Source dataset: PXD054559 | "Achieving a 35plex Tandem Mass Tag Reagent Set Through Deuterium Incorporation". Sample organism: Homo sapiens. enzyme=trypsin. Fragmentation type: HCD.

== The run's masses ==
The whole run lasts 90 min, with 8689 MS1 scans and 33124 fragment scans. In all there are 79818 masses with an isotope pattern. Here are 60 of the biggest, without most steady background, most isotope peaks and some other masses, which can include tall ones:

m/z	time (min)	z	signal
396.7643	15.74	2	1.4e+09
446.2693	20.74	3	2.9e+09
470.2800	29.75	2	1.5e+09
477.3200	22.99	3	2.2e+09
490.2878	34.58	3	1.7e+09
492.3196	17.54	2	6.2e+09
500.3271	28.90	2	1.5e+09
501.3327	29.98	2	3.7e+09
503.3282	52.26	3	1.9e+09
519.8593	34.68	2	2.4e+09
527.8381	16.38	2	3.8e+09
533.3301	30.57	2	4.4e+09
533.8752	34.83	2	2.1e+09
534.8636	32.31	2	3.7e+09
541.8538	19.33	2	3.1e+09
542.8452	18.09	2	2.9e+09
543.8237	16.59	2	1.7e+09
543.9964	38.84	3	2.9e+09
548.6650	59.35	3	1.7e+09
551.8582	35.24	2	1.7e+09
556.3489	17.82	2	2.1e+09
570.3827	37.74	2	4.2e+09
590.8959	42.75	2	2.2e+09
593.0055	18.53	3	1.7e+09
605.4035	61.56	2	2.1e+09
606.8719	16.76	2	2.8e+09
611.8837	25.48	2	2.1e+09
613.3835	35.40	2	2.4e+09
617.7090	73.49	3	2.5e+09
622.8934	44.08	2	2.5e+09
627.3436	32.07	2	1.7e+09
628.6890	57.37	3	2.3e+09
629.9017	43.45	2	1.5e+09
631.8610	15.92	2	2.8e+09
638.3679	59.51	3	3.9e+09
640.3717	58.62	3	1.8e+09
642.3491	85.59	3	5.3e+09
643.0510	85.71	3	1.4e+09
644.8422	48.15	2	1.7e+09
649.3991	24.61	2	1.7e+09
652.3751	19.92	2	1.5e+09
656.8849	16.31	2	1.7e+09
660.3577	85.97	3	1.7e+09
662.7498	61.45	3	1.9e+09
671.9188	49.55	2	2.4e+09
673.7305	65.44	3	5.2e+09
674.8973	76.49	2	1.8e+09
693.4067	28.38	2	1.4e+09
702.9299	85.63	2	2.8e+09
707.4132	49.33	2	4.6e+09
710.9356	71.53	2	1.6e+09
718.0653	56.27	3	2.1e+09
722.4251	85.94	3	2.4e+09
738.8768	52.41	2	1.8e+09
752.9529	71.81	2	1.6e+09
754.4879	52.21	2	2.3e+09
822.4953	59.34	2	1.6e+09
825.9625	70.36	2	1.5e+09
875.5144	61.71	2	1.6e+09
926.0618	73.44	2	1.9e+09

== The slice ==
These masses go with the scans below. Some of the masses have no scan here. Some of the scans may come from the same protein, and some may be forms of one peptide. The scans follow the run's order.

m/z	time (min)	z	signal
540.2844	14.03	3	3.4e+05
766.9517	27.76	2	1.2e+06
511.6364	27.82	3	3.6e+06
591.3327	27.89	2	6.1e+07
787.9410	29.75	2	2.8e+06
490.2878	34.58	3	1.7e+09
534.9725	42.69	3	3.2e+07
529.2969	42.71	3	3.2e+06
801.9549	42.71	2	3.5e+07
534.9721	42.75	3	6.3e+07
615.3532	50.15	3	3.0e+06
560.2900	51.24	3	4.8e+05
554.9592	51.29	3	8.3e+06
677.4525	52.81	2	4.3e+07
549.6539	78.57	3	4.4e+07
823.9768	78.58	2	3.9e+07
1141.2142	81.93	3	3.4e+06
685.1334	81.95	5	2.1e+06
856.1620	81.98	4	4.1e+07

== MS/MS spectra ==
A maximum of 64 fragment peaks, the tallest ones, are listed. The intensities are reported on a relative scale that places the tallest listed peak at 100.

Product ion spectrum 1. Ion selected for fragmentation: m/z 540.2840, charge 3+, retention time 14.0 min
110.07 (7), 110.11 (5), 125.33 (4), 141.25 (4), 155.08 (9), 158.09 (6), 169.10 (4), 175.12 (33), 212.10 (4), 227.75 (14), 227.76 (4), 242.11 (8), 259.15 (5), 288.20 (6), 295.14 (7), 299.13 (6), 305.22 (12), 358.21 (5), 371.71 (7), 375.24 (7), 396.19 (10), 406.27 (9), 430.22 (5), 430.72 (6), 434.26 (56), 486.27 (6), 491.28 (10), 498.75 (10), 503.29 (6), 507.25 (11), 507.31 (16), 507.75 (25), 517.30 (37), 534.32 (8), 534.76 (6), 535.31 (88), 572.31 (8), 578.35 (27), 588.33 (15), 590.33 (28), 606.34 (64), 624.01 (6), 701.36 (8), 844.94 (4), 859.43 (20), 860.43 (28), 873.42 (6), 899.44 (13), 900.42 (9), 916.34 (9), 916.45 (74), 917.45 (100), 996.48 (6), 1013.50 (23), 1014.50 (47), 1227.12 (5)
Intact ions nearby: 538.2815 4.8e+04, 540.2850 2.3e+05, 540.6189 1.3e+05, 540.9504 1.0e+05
Assigned peaks: 175.12 -> y1 +R | 288.20 -> y2 +L | 375.24 -> y3 +S | 503.29 -> y4 +Q | 590.33 -> y5 +S | 859.43 -> y8 +GT(-h2o)E | 430.22 -> y8++ | 916.45 -> y9 +G | 1013.50 -> y10 +P | 507.25 -> y10++ | 434.26 -> b1 +(tmtpro)-E | 535.31 -> b2 +T | 606.34 -> b3 +A | 158.09 -> y1-NH3 | 358.21 -> y3-NH3 | 486.27 -> y4-NH3 | 572.31 -> y5-H2O | 701.36 -> y6-H2O | 899.44 -> y9-NH3 | 996.48 -> y10-NH3 | 498.75 -> y10-NH3++ | 517.30 -> b2-H2O | 588.33 -> b3-H2O | 406.27 -> a1 | 507.31 -> a2 | 578.35 -> a3 | 155.08 -> internal PG | 169.10 -> internal AP | 212.10 -> internal PGG | 295.14 -> internal PGGT(-h2o) | 305.22 -> cleaved tag
Plausible peptides:
1. (tmtpro)-ETAPGGT(-h2o)ESQSLR	0.55
2. (tmtpro)-ETAPGGTE(-h2o)SQSLR	0.30
Same sequence; the site is what is uncertain.
From: Rho GTPase-activating protein 18 (ARHGAP18, Q8N392)

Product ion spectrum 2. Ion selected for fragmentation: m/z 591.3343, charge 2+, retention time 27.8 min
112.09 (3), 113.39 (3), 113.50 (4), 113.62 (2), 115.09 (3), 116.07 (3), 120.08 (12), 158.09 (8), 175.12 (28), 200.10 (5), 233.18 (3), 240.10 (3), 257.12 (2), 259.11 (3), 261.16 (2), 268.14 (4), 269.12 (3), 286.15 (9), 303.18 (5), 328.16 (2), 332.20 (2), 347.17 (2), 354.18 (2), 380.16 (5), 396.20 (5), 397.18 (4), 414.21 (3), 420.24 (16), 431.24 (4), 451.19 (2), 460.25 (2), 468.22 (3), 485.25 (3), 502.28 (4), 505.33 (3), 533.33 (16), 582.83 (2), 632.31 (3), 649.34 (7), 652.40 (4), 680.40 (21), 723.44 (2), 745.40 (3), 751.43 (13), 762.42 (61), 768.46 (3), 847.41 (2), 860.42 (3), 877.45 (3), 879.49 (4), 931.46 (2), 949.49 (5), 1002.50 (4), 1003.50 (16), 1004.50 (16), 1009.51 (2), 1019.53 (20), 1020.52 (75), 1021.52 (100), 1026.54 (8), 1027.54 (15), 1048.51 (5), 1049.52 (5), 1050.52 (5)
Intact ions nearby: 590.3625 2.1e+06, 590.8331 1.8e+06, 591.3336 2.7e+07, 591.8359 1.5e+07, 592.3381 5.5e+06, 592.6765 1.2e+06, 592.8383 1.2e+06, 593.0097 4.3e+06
Assigned peaks: 175.12 -> y1 +R | 303.18 -> y2 +Q | 431.24 -> y3 +Q | 502.28 -> y4 +A | 649.34 -> y5 +F | 762.42 -> y6 +I | 420.24 -> b1 +(tmtpro)-D | 533.33 -> b2 +I | 680.40 -> b3 +F | 751.43 -> b4 +A | 879.49 -> b5 +Q | 158.09 -> y1-NH3 | 286.15 -> y2-NH3 | 414.21 -> y3-NH3 | 485.25 -> y4-NH3 | 632.31 -> y5-NH3 | 745.40 -> y6-NH3 | 505.33 -> a2 | 652.40 -> a3 | 723.44 -> a4 | 582.83 -> p-NH3++ | 328.16 -> internal AQQ | 332.20 -> internal IFA | 347.17 -> internal FAQ | 460.25 -> internal IFAQ | 112.09 -> R-NH3 immonium | 120.08 -> F immonium
Plausible peptides:
1. (tmtpro)-DIFAQQR	0.99
From: Rho GTPase-activating protein 18 (ARHGAP18, Q8N392)

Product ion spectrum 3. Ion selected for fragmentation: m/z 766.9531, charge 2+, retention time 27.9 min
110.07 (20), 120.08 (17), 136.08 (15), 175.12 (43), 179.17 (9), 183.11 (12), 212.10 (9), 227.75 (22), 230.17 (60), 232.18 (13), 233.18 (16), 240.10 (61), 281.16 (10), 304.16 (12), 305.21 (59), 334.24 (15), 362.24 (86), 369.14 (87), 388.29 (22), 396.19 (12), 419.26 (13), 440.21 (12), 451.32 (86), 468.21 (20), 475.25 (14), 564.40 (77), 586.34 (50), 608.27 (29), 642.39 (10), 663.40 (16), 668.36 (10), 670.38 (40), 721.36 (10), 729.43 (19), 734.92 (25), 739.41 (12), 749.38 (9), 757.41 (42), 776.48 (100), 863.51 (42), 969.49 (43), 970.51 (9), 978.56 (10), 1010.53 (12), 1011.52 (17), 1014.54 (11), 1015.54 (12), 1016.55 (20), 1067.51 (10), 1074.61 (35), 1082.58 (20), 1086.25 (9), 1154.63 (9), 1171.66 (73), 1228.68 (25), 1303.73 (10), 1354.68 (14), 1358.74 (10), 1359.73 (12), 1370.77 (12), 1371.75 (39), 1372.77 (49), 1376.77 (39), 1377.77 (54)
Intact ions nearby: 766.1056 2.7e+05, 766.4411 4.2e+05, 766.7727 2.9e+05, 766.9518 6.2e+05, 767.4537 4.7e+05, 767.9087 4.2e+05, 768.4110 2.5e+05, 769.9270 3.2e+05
Assigned peaks: 451.32 -> y1 +K(tmtpro) | 564.40 -> y2 +L | 776.48 -> y4 +PD | 863.51 -> y5 +S | 1074.61 -> y7 +PN | 1171.66 -> y8 +P | 586.34 -> y8++ | 362.24 -> b1 +(tmtpro)-G | 670.38 -> b4 +PPN | 757.41 -> b5 +S | 969.49 -> b7 +PD | 1082.58 -> b8 +L | 1154.63 -> y8-NH3 | 739.41 -> b5-H2O | 334.24 -> a1 | 212.10 -> internal PN | 396.19 -> internal PPNS | 608.27 -> internal PPNSPD | 305.21 -> cleaved tag
Plausible peptides:
1. (tmtpro)-GPPNSPDLK(tmtpro)	0.99
From: Rho guanine nucleotide exchange factor 18 (ARHGEF18, Q6ZSZ5)

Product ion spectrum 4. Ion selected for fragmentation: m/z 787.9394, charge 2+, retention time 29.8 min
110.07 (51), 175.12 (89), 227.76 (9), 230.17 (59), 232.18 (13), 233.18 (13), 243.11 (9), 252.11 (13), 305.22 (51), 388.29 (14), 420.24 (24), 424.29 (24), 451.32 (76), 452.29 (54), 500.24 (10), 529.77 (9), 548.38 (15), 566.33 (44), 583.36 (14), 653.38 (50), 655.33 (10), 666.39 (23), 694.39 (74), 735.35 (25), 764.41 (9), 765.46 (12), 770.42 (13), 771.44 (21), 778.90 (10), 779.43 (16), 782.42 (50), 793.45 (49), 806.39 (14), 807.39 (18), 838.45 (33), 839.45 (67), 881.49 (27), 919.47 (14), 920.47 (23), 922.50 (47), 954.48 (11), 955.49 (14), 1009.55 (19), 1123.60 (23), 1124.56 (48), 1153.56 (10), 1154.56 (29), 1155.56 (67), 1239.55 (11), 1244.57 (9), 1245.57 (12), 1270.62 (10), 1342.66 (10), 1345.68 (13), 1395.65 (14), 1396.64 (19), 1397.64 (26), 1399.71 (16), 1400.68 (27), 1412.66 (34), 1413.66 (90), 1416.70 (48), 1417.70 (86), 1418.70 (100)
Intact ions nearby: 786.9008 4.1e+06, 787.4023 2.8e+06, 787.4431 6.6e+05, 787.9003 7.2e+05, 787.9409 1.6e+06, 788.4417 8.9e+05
Assigned peaks: 451.32 -> y1 +K(tmtpro) | 653.38 -> y3 +SD | 782.42 -> y4 +E | 881.49 -> y5 +V | 1009.55 -> y6 +Q | 1123.60 -> y7 +N | 452.29 -> b1 +(tmtpro)-F | 566.33 -> b2 +N | 694.39 -> b3 +Q | 793.45 -> b4 +V | 922.50 -> b5 +E | 1124.56 -> b7 +SD | 764.41 -> y4-H2O | 424.29 -> a1 | 666.39 -> a3 | 765.46 -> a4 | 779.43 -> p-NH3++ | 305.22 -> cleaved tag
Plausible peptides:
1. (tmtpro)-FNQVESDK(tmtpro)	0.99
From: Polypeptide N-acetylgalactosaminyltransferase 2 (GALNT2, Q10471)

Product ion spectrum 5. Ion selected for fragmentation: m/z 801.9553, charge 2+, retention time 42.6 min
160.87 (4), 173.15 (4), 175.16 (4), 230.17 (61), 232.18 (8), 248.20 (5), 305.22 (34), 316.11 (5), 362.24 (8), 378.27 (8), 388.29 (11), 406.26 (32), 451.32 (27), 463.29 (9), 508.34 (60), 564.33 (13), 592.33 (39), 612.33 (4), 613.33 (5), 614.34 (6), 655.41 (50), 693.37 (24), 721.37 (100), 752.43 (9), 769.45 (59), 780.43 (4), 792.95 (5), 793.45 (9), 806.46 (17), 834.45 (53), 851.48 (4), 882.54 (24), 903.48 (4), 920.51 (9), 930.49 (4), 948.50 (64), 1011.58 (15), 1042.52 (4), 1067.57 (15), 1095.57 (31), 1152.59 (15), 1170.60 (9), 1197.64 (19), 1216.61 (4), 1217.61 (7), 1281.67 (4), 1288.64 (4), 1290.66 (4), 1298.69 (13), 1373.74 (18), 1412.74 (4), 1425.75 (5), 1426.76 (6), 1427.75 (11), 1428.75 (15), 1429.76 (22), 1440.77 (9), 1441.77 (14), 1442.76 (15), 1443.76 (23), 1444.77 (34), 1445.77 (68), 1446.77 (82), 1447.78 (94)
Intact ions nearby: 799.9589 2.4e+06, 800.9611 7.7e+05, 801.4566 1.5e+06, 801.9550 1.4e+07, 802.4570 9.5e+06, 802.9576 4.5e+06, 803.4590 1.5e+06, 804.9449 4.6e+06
Assigned peaks: 451.32 -> y1 +K(tmtpro) | 508.34 -> y2 +G | 655.41 -> y3 +F | 769.45 -> y4 +N | 882.54 -> y5 +I | 1011.58 -> y6 +E | 1197.64 -> y8 +GE | 406.26 -> b1 +(tmtpro)-T | 463.29 -> b2 +G | 592.33 -> b3 +E | 721.37 -> b4 +E | 834.45 -> b5 +I | 948.50 -> b6 +N | 1095.57 -> b7 +F | 1152.59 -> b8 +G | 752.43 -> y4-NH3 | 930.49 -> b6-H2O | 378.27 -> a1 | 564.33 -> a3 | 693.37 -> a4 | 806.46 -> a5 | 920.51 -> a6 | 1067.57 -> a7 | 792.95 -> p-H2O++ | 793.45 -> p-NH3++ | 316.11 -> internal GEE | 305.22 -> cleaved tag
Plausible peptides:
1. (tmtpro)-TGEEINFGK(tmtpro)	0.99
From: Double-strand break repair protein MRE11 (MRE11, P49959)

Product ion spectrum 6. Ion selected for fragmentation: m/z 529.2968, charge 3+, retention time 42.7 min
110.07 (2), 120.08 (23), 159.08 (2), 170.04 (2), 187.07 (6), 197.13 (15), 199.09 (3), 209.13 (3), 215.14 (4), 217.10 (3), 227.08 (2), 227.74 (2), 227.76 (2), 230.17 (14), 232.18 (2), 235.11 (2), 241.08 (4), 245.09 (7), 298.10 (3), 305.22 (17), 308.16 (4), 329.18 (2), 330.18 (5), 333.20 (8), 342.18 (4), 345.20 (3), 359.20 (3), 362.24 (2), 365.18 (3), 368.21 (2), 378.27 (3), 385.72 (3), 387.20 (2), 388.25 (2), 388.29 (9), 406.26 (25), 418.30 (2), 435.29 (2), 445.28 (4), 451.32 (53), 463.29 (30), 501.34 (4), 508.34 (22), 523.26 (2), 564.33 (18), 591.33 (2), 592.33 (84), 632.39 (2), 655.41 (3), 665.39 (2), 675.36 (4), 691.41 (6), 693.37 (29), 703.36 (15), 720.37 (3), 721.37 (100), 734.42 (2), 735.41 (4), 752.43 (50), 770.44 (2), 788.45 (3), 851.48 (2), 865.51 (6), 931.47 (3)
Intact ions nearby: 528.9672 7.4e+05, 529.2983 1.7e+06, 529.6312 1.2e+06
Against scan 5, this peptide measures about 17.03 Da lighter. Shared peaks include scan 5's b1, b2, b3, b4, y1, y2 and y3. Shifted by that mass: scan 5's b6 to 931.47, y4 to 752.43, y5 to 865.51.
Assigned peaks: 451.32 -> y1 +K(tmtpro) | 508.34 -> y2 +G | 655.41 -> y3 +F | 752.43 -> y4 +N(-nh3) | 865.51 -> y5 +I | 406.26 -> b1 +(tmtpro)-T | 463.29 -> b2 +G | 592.33 -> b3 +E | 721.37 -> b4 +E | 931.47 -> b6 +IN(-nh3) | 734.42 -> y4-H2O | 735.41 -> y4-NH3 | 368.21 -> y4-NH3++ | 445.28 -> b2-H2O | 703.36 -> b4-H2O | 378.27 -> a1 | 435.29 -> a2 | 564.33 -> a3 | 693.37 -> a4 | 159.08 -> internal GE-CO | 187.07 -> internal GE | 217.10 -> internal N(-nh3)F-CO | 245.09 -> internal N(-nh3)F | 120.08 -> F immonium | 305.22 -> cleaved tag
Plausible peptides:
1. (tmtpro)-TGEEIN(-nh3)FGK(tmtpro)	0.75
From: Double-strand break repair protein MRE11 (MRE11, P49959), if the peptide is right

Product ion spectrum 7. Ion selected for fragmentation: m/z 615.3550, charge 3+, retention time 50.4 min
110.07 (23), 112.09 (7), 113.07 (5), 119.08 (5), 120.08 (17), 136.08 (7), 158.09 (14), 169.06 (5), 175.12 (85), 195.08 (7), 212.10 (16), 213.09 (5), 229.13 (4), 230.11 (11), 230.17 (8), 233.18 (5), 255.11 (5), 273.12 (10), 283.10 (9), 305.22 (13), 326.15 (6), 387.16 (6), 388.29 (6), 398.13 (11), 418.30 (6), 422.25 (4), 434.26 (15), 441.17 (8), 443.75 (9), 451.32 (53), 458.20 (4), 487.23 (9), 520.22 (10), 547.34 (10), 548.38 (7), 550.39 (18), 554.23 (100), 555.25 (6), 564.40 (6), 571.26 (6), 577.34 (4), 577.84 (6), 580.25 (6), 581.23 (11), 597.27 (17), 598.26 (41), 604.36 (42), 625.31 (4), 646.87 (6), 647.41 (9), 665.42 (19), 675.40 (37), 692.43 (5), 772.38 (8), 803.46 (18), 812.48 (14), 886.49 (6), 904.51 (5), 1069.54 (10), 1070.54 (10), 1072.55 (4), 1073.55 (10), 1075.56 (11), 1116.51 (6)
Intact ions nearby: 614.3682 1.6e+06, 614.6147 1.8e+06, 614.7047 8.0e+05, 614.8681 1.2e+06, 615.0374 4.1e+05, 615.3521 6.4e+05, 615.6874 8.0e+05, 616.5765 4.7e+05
Assigned peaks: 451.32 -> y1 +K(tmtpro) | 550.39 -> y2 +V | 665.42 -> y3 +D | 812.48 -> y4 +F | 434.26 -> b1 +(tmtpro)-E | 547.34 -> b2 +L | 604.36 -> b3 +G | 675.40 -> b4 +A | 803.46 -> b5 +Q | 904.51 -> b6 +T | 647.41 -> y3-H2O | 886.49 -> b6-H2O | 120.08 -> F immonium | 305.22 -> cleaved tag
Plausible peptides:
1. (tmtpro)-ELGAQTQFDVK(tmtpro)	0.99
From: Eukaryotic translation initiation factor 5 (EIF5, P55010)

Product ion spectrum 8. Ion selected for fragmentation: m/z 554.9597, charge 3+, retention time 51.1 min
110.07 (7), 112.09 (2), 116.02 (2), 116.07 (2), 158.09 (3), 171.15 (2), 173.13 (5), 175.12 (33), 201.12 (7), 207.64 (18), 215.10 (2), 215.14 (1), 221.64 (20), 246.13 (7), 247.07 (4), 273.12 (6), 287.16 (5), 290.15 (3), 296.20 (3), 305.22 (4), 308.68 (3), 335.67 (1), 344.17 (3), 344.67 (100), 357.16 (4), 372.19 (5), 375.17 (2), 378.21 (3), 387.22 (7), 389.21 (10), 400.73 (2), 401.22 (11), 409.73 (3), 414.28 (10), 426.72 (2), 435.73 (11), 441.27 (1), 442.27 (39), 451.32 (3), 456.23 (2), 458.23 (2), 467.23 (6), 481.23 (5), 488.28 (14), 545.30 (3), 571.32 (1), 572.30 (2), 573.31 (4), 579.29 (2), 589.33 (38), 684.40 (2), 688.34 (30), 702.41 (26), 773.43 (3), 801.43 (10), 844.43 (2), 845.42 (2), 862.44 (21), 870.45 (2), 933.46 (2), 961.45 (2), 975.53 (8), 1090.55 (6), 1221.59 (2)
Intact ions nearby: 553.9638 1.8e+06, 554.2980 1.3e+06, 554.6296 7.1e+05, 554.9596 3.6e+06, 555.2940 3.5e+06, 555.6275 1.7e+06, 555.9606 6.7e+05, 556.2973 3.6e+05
Assigned peaks: 175.12 -> y1 +R | 290.15 -> y2 +D | 389.21 -> y3 +V | 488.28 -> y4 +V | 589.33 -> y5 +T | 702.41 -> y6 +L | 862.44 -> y7 +C(cam) | 975.53 -> y8 +L | 1090.55 -> y9 +D | 1221.59 -> y10 +M | 442.27 -> b1 +(tmtpro)-H | 221.64 -> b1++ | 573.31 -> b2 +M | 287.16 -> b2++ | 688.34 -> b3 +D | 344.67 -> b3++ | 801.43 -> b4 +L | 401.22 -> b4++ | 961.45 -> b5 +C(cam) | 481.23 -> b5++ | 158.09 -> y1-NH3 | 273.12 -> y2-NH3 | 372.19 -> y3-NH3 | 571.32 -> y5-H2O | 572.30 -> y5-NH3 | 684.40 -> y6-H2O | 844.43 -> y7-H2O | 845.42 -> y7-NH3 | 335.67 -> b3-H2O++ | 579.29 -> b7-H2O++ | 414.28 -> a1 | 773.43 -> a4 | 933.46 -> a5 | 173.13 -> internal TV-CO | 201.12 -> internal TV | 215.10 -> internal VD | 215.14 -> internal LT | 247.07 -> internal MD | 357.16 -> internal C(cam)LT-H2O | 375.17 -> internal C(cam)LT | 110.07 -> H immonium | 112.09 -> R-NH3 immonium | 305.22 -> cleaved tag
Plausible peptides:
1. (tmtpro)-HMDLC(cam)LTVVDR	0.99
From: Polypeptide N-acetylgalactosaminyltransferase 2 (GALNT2, Q10471)

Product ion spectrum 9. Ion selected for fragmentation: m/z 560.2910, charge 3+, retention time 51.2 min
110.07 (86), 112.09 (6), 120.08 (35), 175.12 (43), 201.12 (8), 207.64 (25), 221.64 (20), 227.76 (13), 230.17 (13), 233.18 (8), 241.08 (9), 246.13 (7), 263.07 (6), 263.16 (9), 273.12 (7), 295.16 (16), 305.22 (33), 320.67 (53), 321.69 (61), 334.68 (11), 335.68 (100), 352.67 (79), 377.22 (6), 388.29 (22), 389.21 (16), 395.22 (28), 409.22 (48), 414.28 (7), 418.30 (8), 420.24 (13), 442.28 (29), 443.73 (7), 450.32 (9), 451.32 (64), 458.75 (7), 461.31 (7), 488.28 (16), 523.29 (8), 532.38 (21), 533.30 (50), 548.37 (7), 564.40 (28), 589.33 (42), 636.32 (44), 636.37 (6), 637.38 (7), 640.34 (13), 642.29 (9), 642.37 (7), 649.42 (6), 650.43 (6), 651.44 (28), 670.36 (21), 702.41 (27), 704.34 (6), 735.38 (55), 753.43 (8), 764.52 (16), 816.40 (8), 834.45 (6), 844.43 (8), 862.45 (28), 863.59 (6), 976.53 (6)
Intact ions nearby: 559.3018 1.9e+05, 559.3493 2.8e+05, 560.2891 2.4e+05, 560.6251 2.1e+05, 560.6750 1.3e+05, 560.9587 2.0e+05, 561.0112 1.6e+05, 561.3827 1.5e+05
Relative to scan 8, the neutral mass is about 15.99 Da heavier. The peaks in common include scan 8's b1, b1++, y1, y3, y4, y5, y6 and y7. Moved by the same mass, divided by the ion's charge: that scan's b2++ to 295.16, b3 to 704.34, b3++ to 352.67, b4++ to 409.22.
Assigned peaks: 175.12 -> y1 +R | 389.21 -> y3 +VD | 488.28 -> y4 +V | 589.33 -> y5 +T | 702.41 -> y6 +L | 862.45 -> y7 +C(cam) | 442.28 -> b1 +(tmtpro)-H | 221.64 -> b1++ | 295.16 -> b2++ +M(ox) | 704.34 -> b3 +D | 352.67 -> b3++ | 409.22 -> b4++ +L | 273.12 -> y2-NH3 | 844.43 -> y7-H2O | 640.34 -> b3-CH4SO | 753.43 -> b4-CH4SO | 414.28 -> a1 | 110.07 -> H immonium | 112.09 -> R-NH3 immonium | 305.22 -> cleaved tag
Plausible peptides:
1. (tmtpro)-HM(ox)DLC(cam)LTVVDR	0.99
From: Polypeptide N-acetylgalactosaminyltransferase 2 (GALNT2, Q10471)
Further peaks fit a co-eluting peptide: (tmtpro)-NGGHFVISIK(tmtpro) (3+), giving 451.32 -> y1 | 533.30 -> b3 | 564.40 -> y2 | 651.44 -> y3 | 670.36 -> b4 | 764.52 -> y4 | 863.59 -> y5

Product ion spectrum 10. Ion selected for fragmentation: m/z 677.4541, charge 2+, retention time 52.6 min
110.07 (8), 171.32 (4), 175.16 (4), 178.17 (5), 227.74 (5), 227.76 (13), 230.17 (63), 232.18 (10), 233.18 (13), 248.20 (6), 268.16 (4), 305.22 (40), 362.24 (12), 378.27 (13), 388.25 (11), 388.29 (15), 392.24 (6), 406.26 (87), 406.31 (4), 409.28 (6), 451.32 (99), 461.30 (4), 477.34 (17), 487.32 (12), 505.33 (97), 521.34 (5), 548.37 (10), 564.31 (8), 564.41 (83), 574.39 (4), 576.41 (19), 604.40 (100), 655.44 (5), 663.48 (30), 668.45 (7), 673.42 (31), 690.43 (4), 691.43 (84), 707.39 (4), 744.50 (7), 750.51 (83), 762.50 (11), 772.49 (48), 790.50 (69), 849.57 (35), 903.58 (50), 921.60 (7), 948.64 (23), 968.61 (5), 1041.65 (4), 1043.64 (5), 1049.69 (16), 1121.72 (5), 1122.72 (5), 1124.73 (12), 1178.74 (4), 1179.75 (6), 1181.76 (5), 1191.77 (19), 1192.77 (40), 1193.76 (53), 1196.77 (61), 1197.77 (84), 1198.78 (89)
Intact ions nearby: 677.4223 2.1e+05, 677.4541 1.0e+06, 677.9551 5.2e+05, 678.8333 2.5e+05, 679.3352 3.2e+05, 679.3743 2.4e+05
Assigned peaks: 451.32 -> y1 +K(tmtpro) | 564.41 -> y2 +L | 663.48 -> y3 +V | 750.51 -> y4 +S | 849.57 -> y5 +V | 948.64 -> y6 +V | 406.26 -> b1 +(tmtpro)-T | 505.33 -> b2 +V | 604.40 -> b3 +V | 691.43 -> b4 +S | 790.50 -> b5 +V | 903.58 -> b6 +L | 487.32 -> b2-H2O | 673.42 -> b4-H2O | 772.49 -> b5-H2O | 378.27 -> a1 | 477.34 -> a2 | 576.41 -> a3 | 762.50 -> a5 | 668.45 -> p-H2O++ | 305.22 -> cleaved tag
Plausible peptides:
1. (tmtpro)-TVVSVLK(tmtpro)	0.99
From: Polypeptide N-acetylgalactosaminyltransferase 2 (GALNT2, Q10471)

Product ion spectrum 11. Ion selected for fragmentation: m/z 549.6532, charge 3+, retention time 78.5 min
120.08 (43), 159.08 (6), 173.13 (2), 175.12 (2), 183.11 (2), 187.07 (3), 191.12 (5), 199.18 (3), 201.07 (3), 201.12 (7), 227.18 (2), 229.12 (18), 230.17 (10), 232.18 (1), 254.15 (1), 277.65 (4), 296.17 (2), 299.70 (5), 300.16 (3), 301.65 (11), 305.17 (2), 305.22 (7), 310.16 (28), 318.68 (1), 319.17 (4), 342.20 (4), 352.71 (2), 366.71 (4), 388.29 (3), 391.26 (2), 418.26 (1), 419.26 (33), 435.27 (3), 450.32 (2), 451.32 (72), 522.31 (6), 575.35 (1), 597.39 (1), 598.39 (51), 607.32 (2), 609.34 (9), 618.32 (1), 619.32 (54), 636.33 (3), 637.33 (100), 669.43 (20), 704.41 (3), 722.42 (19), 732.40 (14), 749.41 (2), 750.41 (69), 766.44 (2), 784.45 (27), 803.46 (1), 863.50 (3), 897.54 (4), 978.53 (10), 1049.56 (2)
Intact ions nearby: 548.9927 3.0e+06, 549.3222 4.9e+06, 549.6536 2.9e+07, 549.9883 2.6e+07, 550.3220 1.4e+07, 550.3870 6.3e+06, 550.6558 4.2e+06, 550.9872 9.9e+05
Assigned peaks: 451.32 -> y1 +K(tmtpro) | 598.39 -> y2 +F | 299.70 -> y2++ | 669.43 -> y3 +A | 784.45 -> y4 +D | 897.54 -> y5 +I | 419.26 -> b1 +(tmtpro)-N | 637.33 -> b3 +MS | 750.41 -> b4 +I | 863.50 -> b5 +I | 978.53 -> b6 +D | 1049.56 -> b7 +A | 766.44 -> y4-H2O | 619.32 -> b3-H2O | 732.40 -> b4-H2O | 391.26 -> a1 | 522.31 -> a2 | 609.34 -> a3 | 722.42 -> a4 | 159.08 -> internal DA-CO | 173.13 -> internal SI-CO | 183.11 -> internal SI-H2O | 187.07 -> internal DA | 199.18 -> internal II-CO | 201.12 -> internal SI | 227.18 -> internal II | 229.12 -> internal ID | 300.16 -> internal IDA | 342.20 -> internal IID | 120.08 -> F immonium | 305.22 -> cleaved tag
Plausible peptides:
1. (tmtpro)-NMSIIDAFK(tmtpro)	0.99
From: Double-strand break repair protein MRE11 (MRE11, P49959)

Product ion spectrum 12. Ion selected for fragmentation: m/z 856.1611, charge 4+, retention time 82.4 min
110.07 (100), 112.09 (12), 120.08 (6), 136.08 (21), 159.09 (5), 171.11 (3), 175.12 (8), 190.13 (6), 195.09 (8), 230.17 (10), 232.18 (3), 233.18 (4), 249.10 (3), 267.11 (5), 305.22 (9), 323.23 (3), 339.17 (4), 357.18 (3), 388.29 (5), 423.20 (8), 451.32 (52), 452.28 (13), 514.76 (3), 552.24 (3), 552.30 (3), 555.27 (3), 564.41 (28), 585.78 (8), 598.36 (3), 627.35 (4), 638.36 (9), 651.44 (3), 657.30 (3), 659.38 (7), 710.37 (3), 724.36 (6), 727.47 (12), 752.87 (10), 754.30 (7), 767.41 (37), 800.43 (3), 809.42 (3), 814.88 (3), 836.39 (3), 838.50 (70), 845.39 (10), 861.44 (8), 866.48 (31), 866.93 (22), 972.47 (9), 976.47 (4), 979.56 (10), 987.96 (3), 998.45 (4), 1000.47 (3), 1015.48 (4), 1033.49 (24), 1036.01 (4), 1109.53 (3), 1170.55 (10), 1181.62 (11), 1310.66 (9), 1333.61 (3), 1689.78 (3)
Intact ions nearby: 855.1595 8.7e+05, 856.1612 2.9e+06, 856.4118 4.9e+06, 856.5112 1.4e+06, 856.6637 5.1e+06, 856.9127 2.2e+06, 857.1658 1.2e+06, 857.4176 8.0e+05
Assigned peaks: 175.12 -> y1 +R | 659.38 -> y5 | 861.44 -> y7 +SD | 976.47 -> y8 +D | 1033.49 -> y9 +G | 1170.55 -> y10 +H | 585.78 -> y10++ | 1333.61 -> y11 +Y | 1689.78 -> y15 | 845.39 -> y15++ | 987.96 -> y18++ +GID | 452.28 -> b1 +(tmtpro)-F | 638.36 -> b2 +W | 767.41 -> b3 +E | 866.48 -> b4 +V | 979.56 -> b5 +I | 1181.62 -> b7 +SD | 1310.66 -> b8 +E | 724.36 -> b9++ +H | 752.87 -> b10++ +G | 809.42 -> b11++ +I | 866.93 -> b12++ +D | 1015.48 -> y9-H2O | 836.39 -> y15-H2O++ | 1036.01 -> b16-H2O++ | 171.11 -> internal GI | 195.09 -> internal HG | 249.10 -> internal EH-H2O | 267.11 -> internal EH | 357.18 -> internal PTGT | 423.20 -> internal HGID | 657.30 -> internal PTGTYH | 110.07 -> H immonium | 112.09 -> R-NH3 immonium | 120.08 -> F immonium | 136.08 -> Y immonium | 159.09 -> W immonium | 305.22 -> cleaved tag
Plausible peptides:
1. (tmtpro)-FWEVISDEHGIDPTGTYHGDSDLQ(deam)LER	0.90
From: Tubulin beta-4B chain (TUBB4B, P68371) (or a close relative)

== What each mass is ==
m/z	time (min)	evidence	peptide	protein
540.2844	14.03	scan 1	(tmtpro)-ETAPGGT(-h2o)ESQSLR (site uncertain)	ARHGAP18
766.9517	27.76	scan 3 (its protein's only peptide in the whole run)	(tmtpro)-GPPNSPDLK(tmtpro)	ARHGEF18 (rests on one peptide)
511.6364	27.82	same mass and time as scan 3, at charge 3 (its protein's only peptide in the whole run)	(tmtpro)-GPPNSPDLK(tmtpro)	ARHGEF18 (rests on one peptide)
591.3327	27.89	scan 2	(tmtpro)-DIFAQQR	ARHGAP18
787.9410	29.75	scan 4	(tmtpro)-FNQVESDK(tmtpro)	GALNT2
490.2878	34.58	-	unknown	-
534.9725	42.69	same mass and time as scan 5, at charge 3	(tmtpro)-TGEEINFGK(tmtpro)	MRE11
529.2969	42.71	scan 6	(tmtpro)-TGEEIN(-nh3)FGK(tmtpro) (uncertain)	MRE11, if the peptide is right
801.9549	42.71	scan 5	(tmtpro)-TGEEINFGK(tmtpro)	MRE11
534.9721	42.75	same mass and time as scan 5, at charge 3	(tmtpro)-TGEEINFGK(tmtpro)	MRE11
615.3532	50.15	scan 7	(tmtpro)-ELGAQTQFDVK(tmtpro)	EIF5
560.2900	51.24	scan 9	(tmtpro)-HM(ox)DLC(cam)LTVVDR	GALNT2
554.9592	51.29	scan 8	(tmtpro)-HMDLC(cam)LTVVDR	GALNT2
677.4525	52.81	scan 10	(tmtpro)-TVVSVLK(tmtpro)	GALNT2
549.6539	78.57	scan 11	(tmtpro)-NMSIIDAFK(tmtpro)	MRE11
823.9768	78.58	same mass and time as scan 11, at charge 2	(tmtpro)-NMSIIDAFK(tmtpro)	MRE11
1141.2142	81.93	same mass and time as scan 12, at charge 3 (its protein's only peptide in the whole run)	(tmtpro)-FWEVISDEHGIDPTGTYHGDSDLQ(deam)LER	TUBB4B (or a close relative) (rests on one peptide)
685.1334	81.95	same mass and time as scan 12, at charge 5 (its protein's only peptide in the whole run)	(tmtpro)-FWEVISDEHGIDPTGTYHGDSDLQ(deam)LER	TUBB4B (or a close relative) (rests on one peptide)
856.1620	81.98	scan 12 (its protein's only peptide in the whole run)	(tmtpro)-FWEVISDEHGIDPTGTYHGDSDLQ(deam)LER	TUBB4B (or a close relative) (rests on one peptide)

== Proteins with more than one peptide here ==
- Scans 1 and 2: 2 peptides of Rho GTPase-activating protein 18 (ARHGAP18, Q8N392). These scans cover residues 173-179 and 183-195 of its 663 residues.
- Scans 4, 8, 9 and 10: 3 peptides of Polypeptide N-acetylgalactosaminyltransferase 2 (GALNT2, Q10471). These scans cover residues 104-111, 155-161 and 492-502 of its 571 residues.
- Scans 5 and 11: 2 peptides of Double-strand break repair protein MRE11 (MRE11, P49959). These scans cover residues 408-416 and 617-625 of its 708 residues. Scan 6 may belong here too.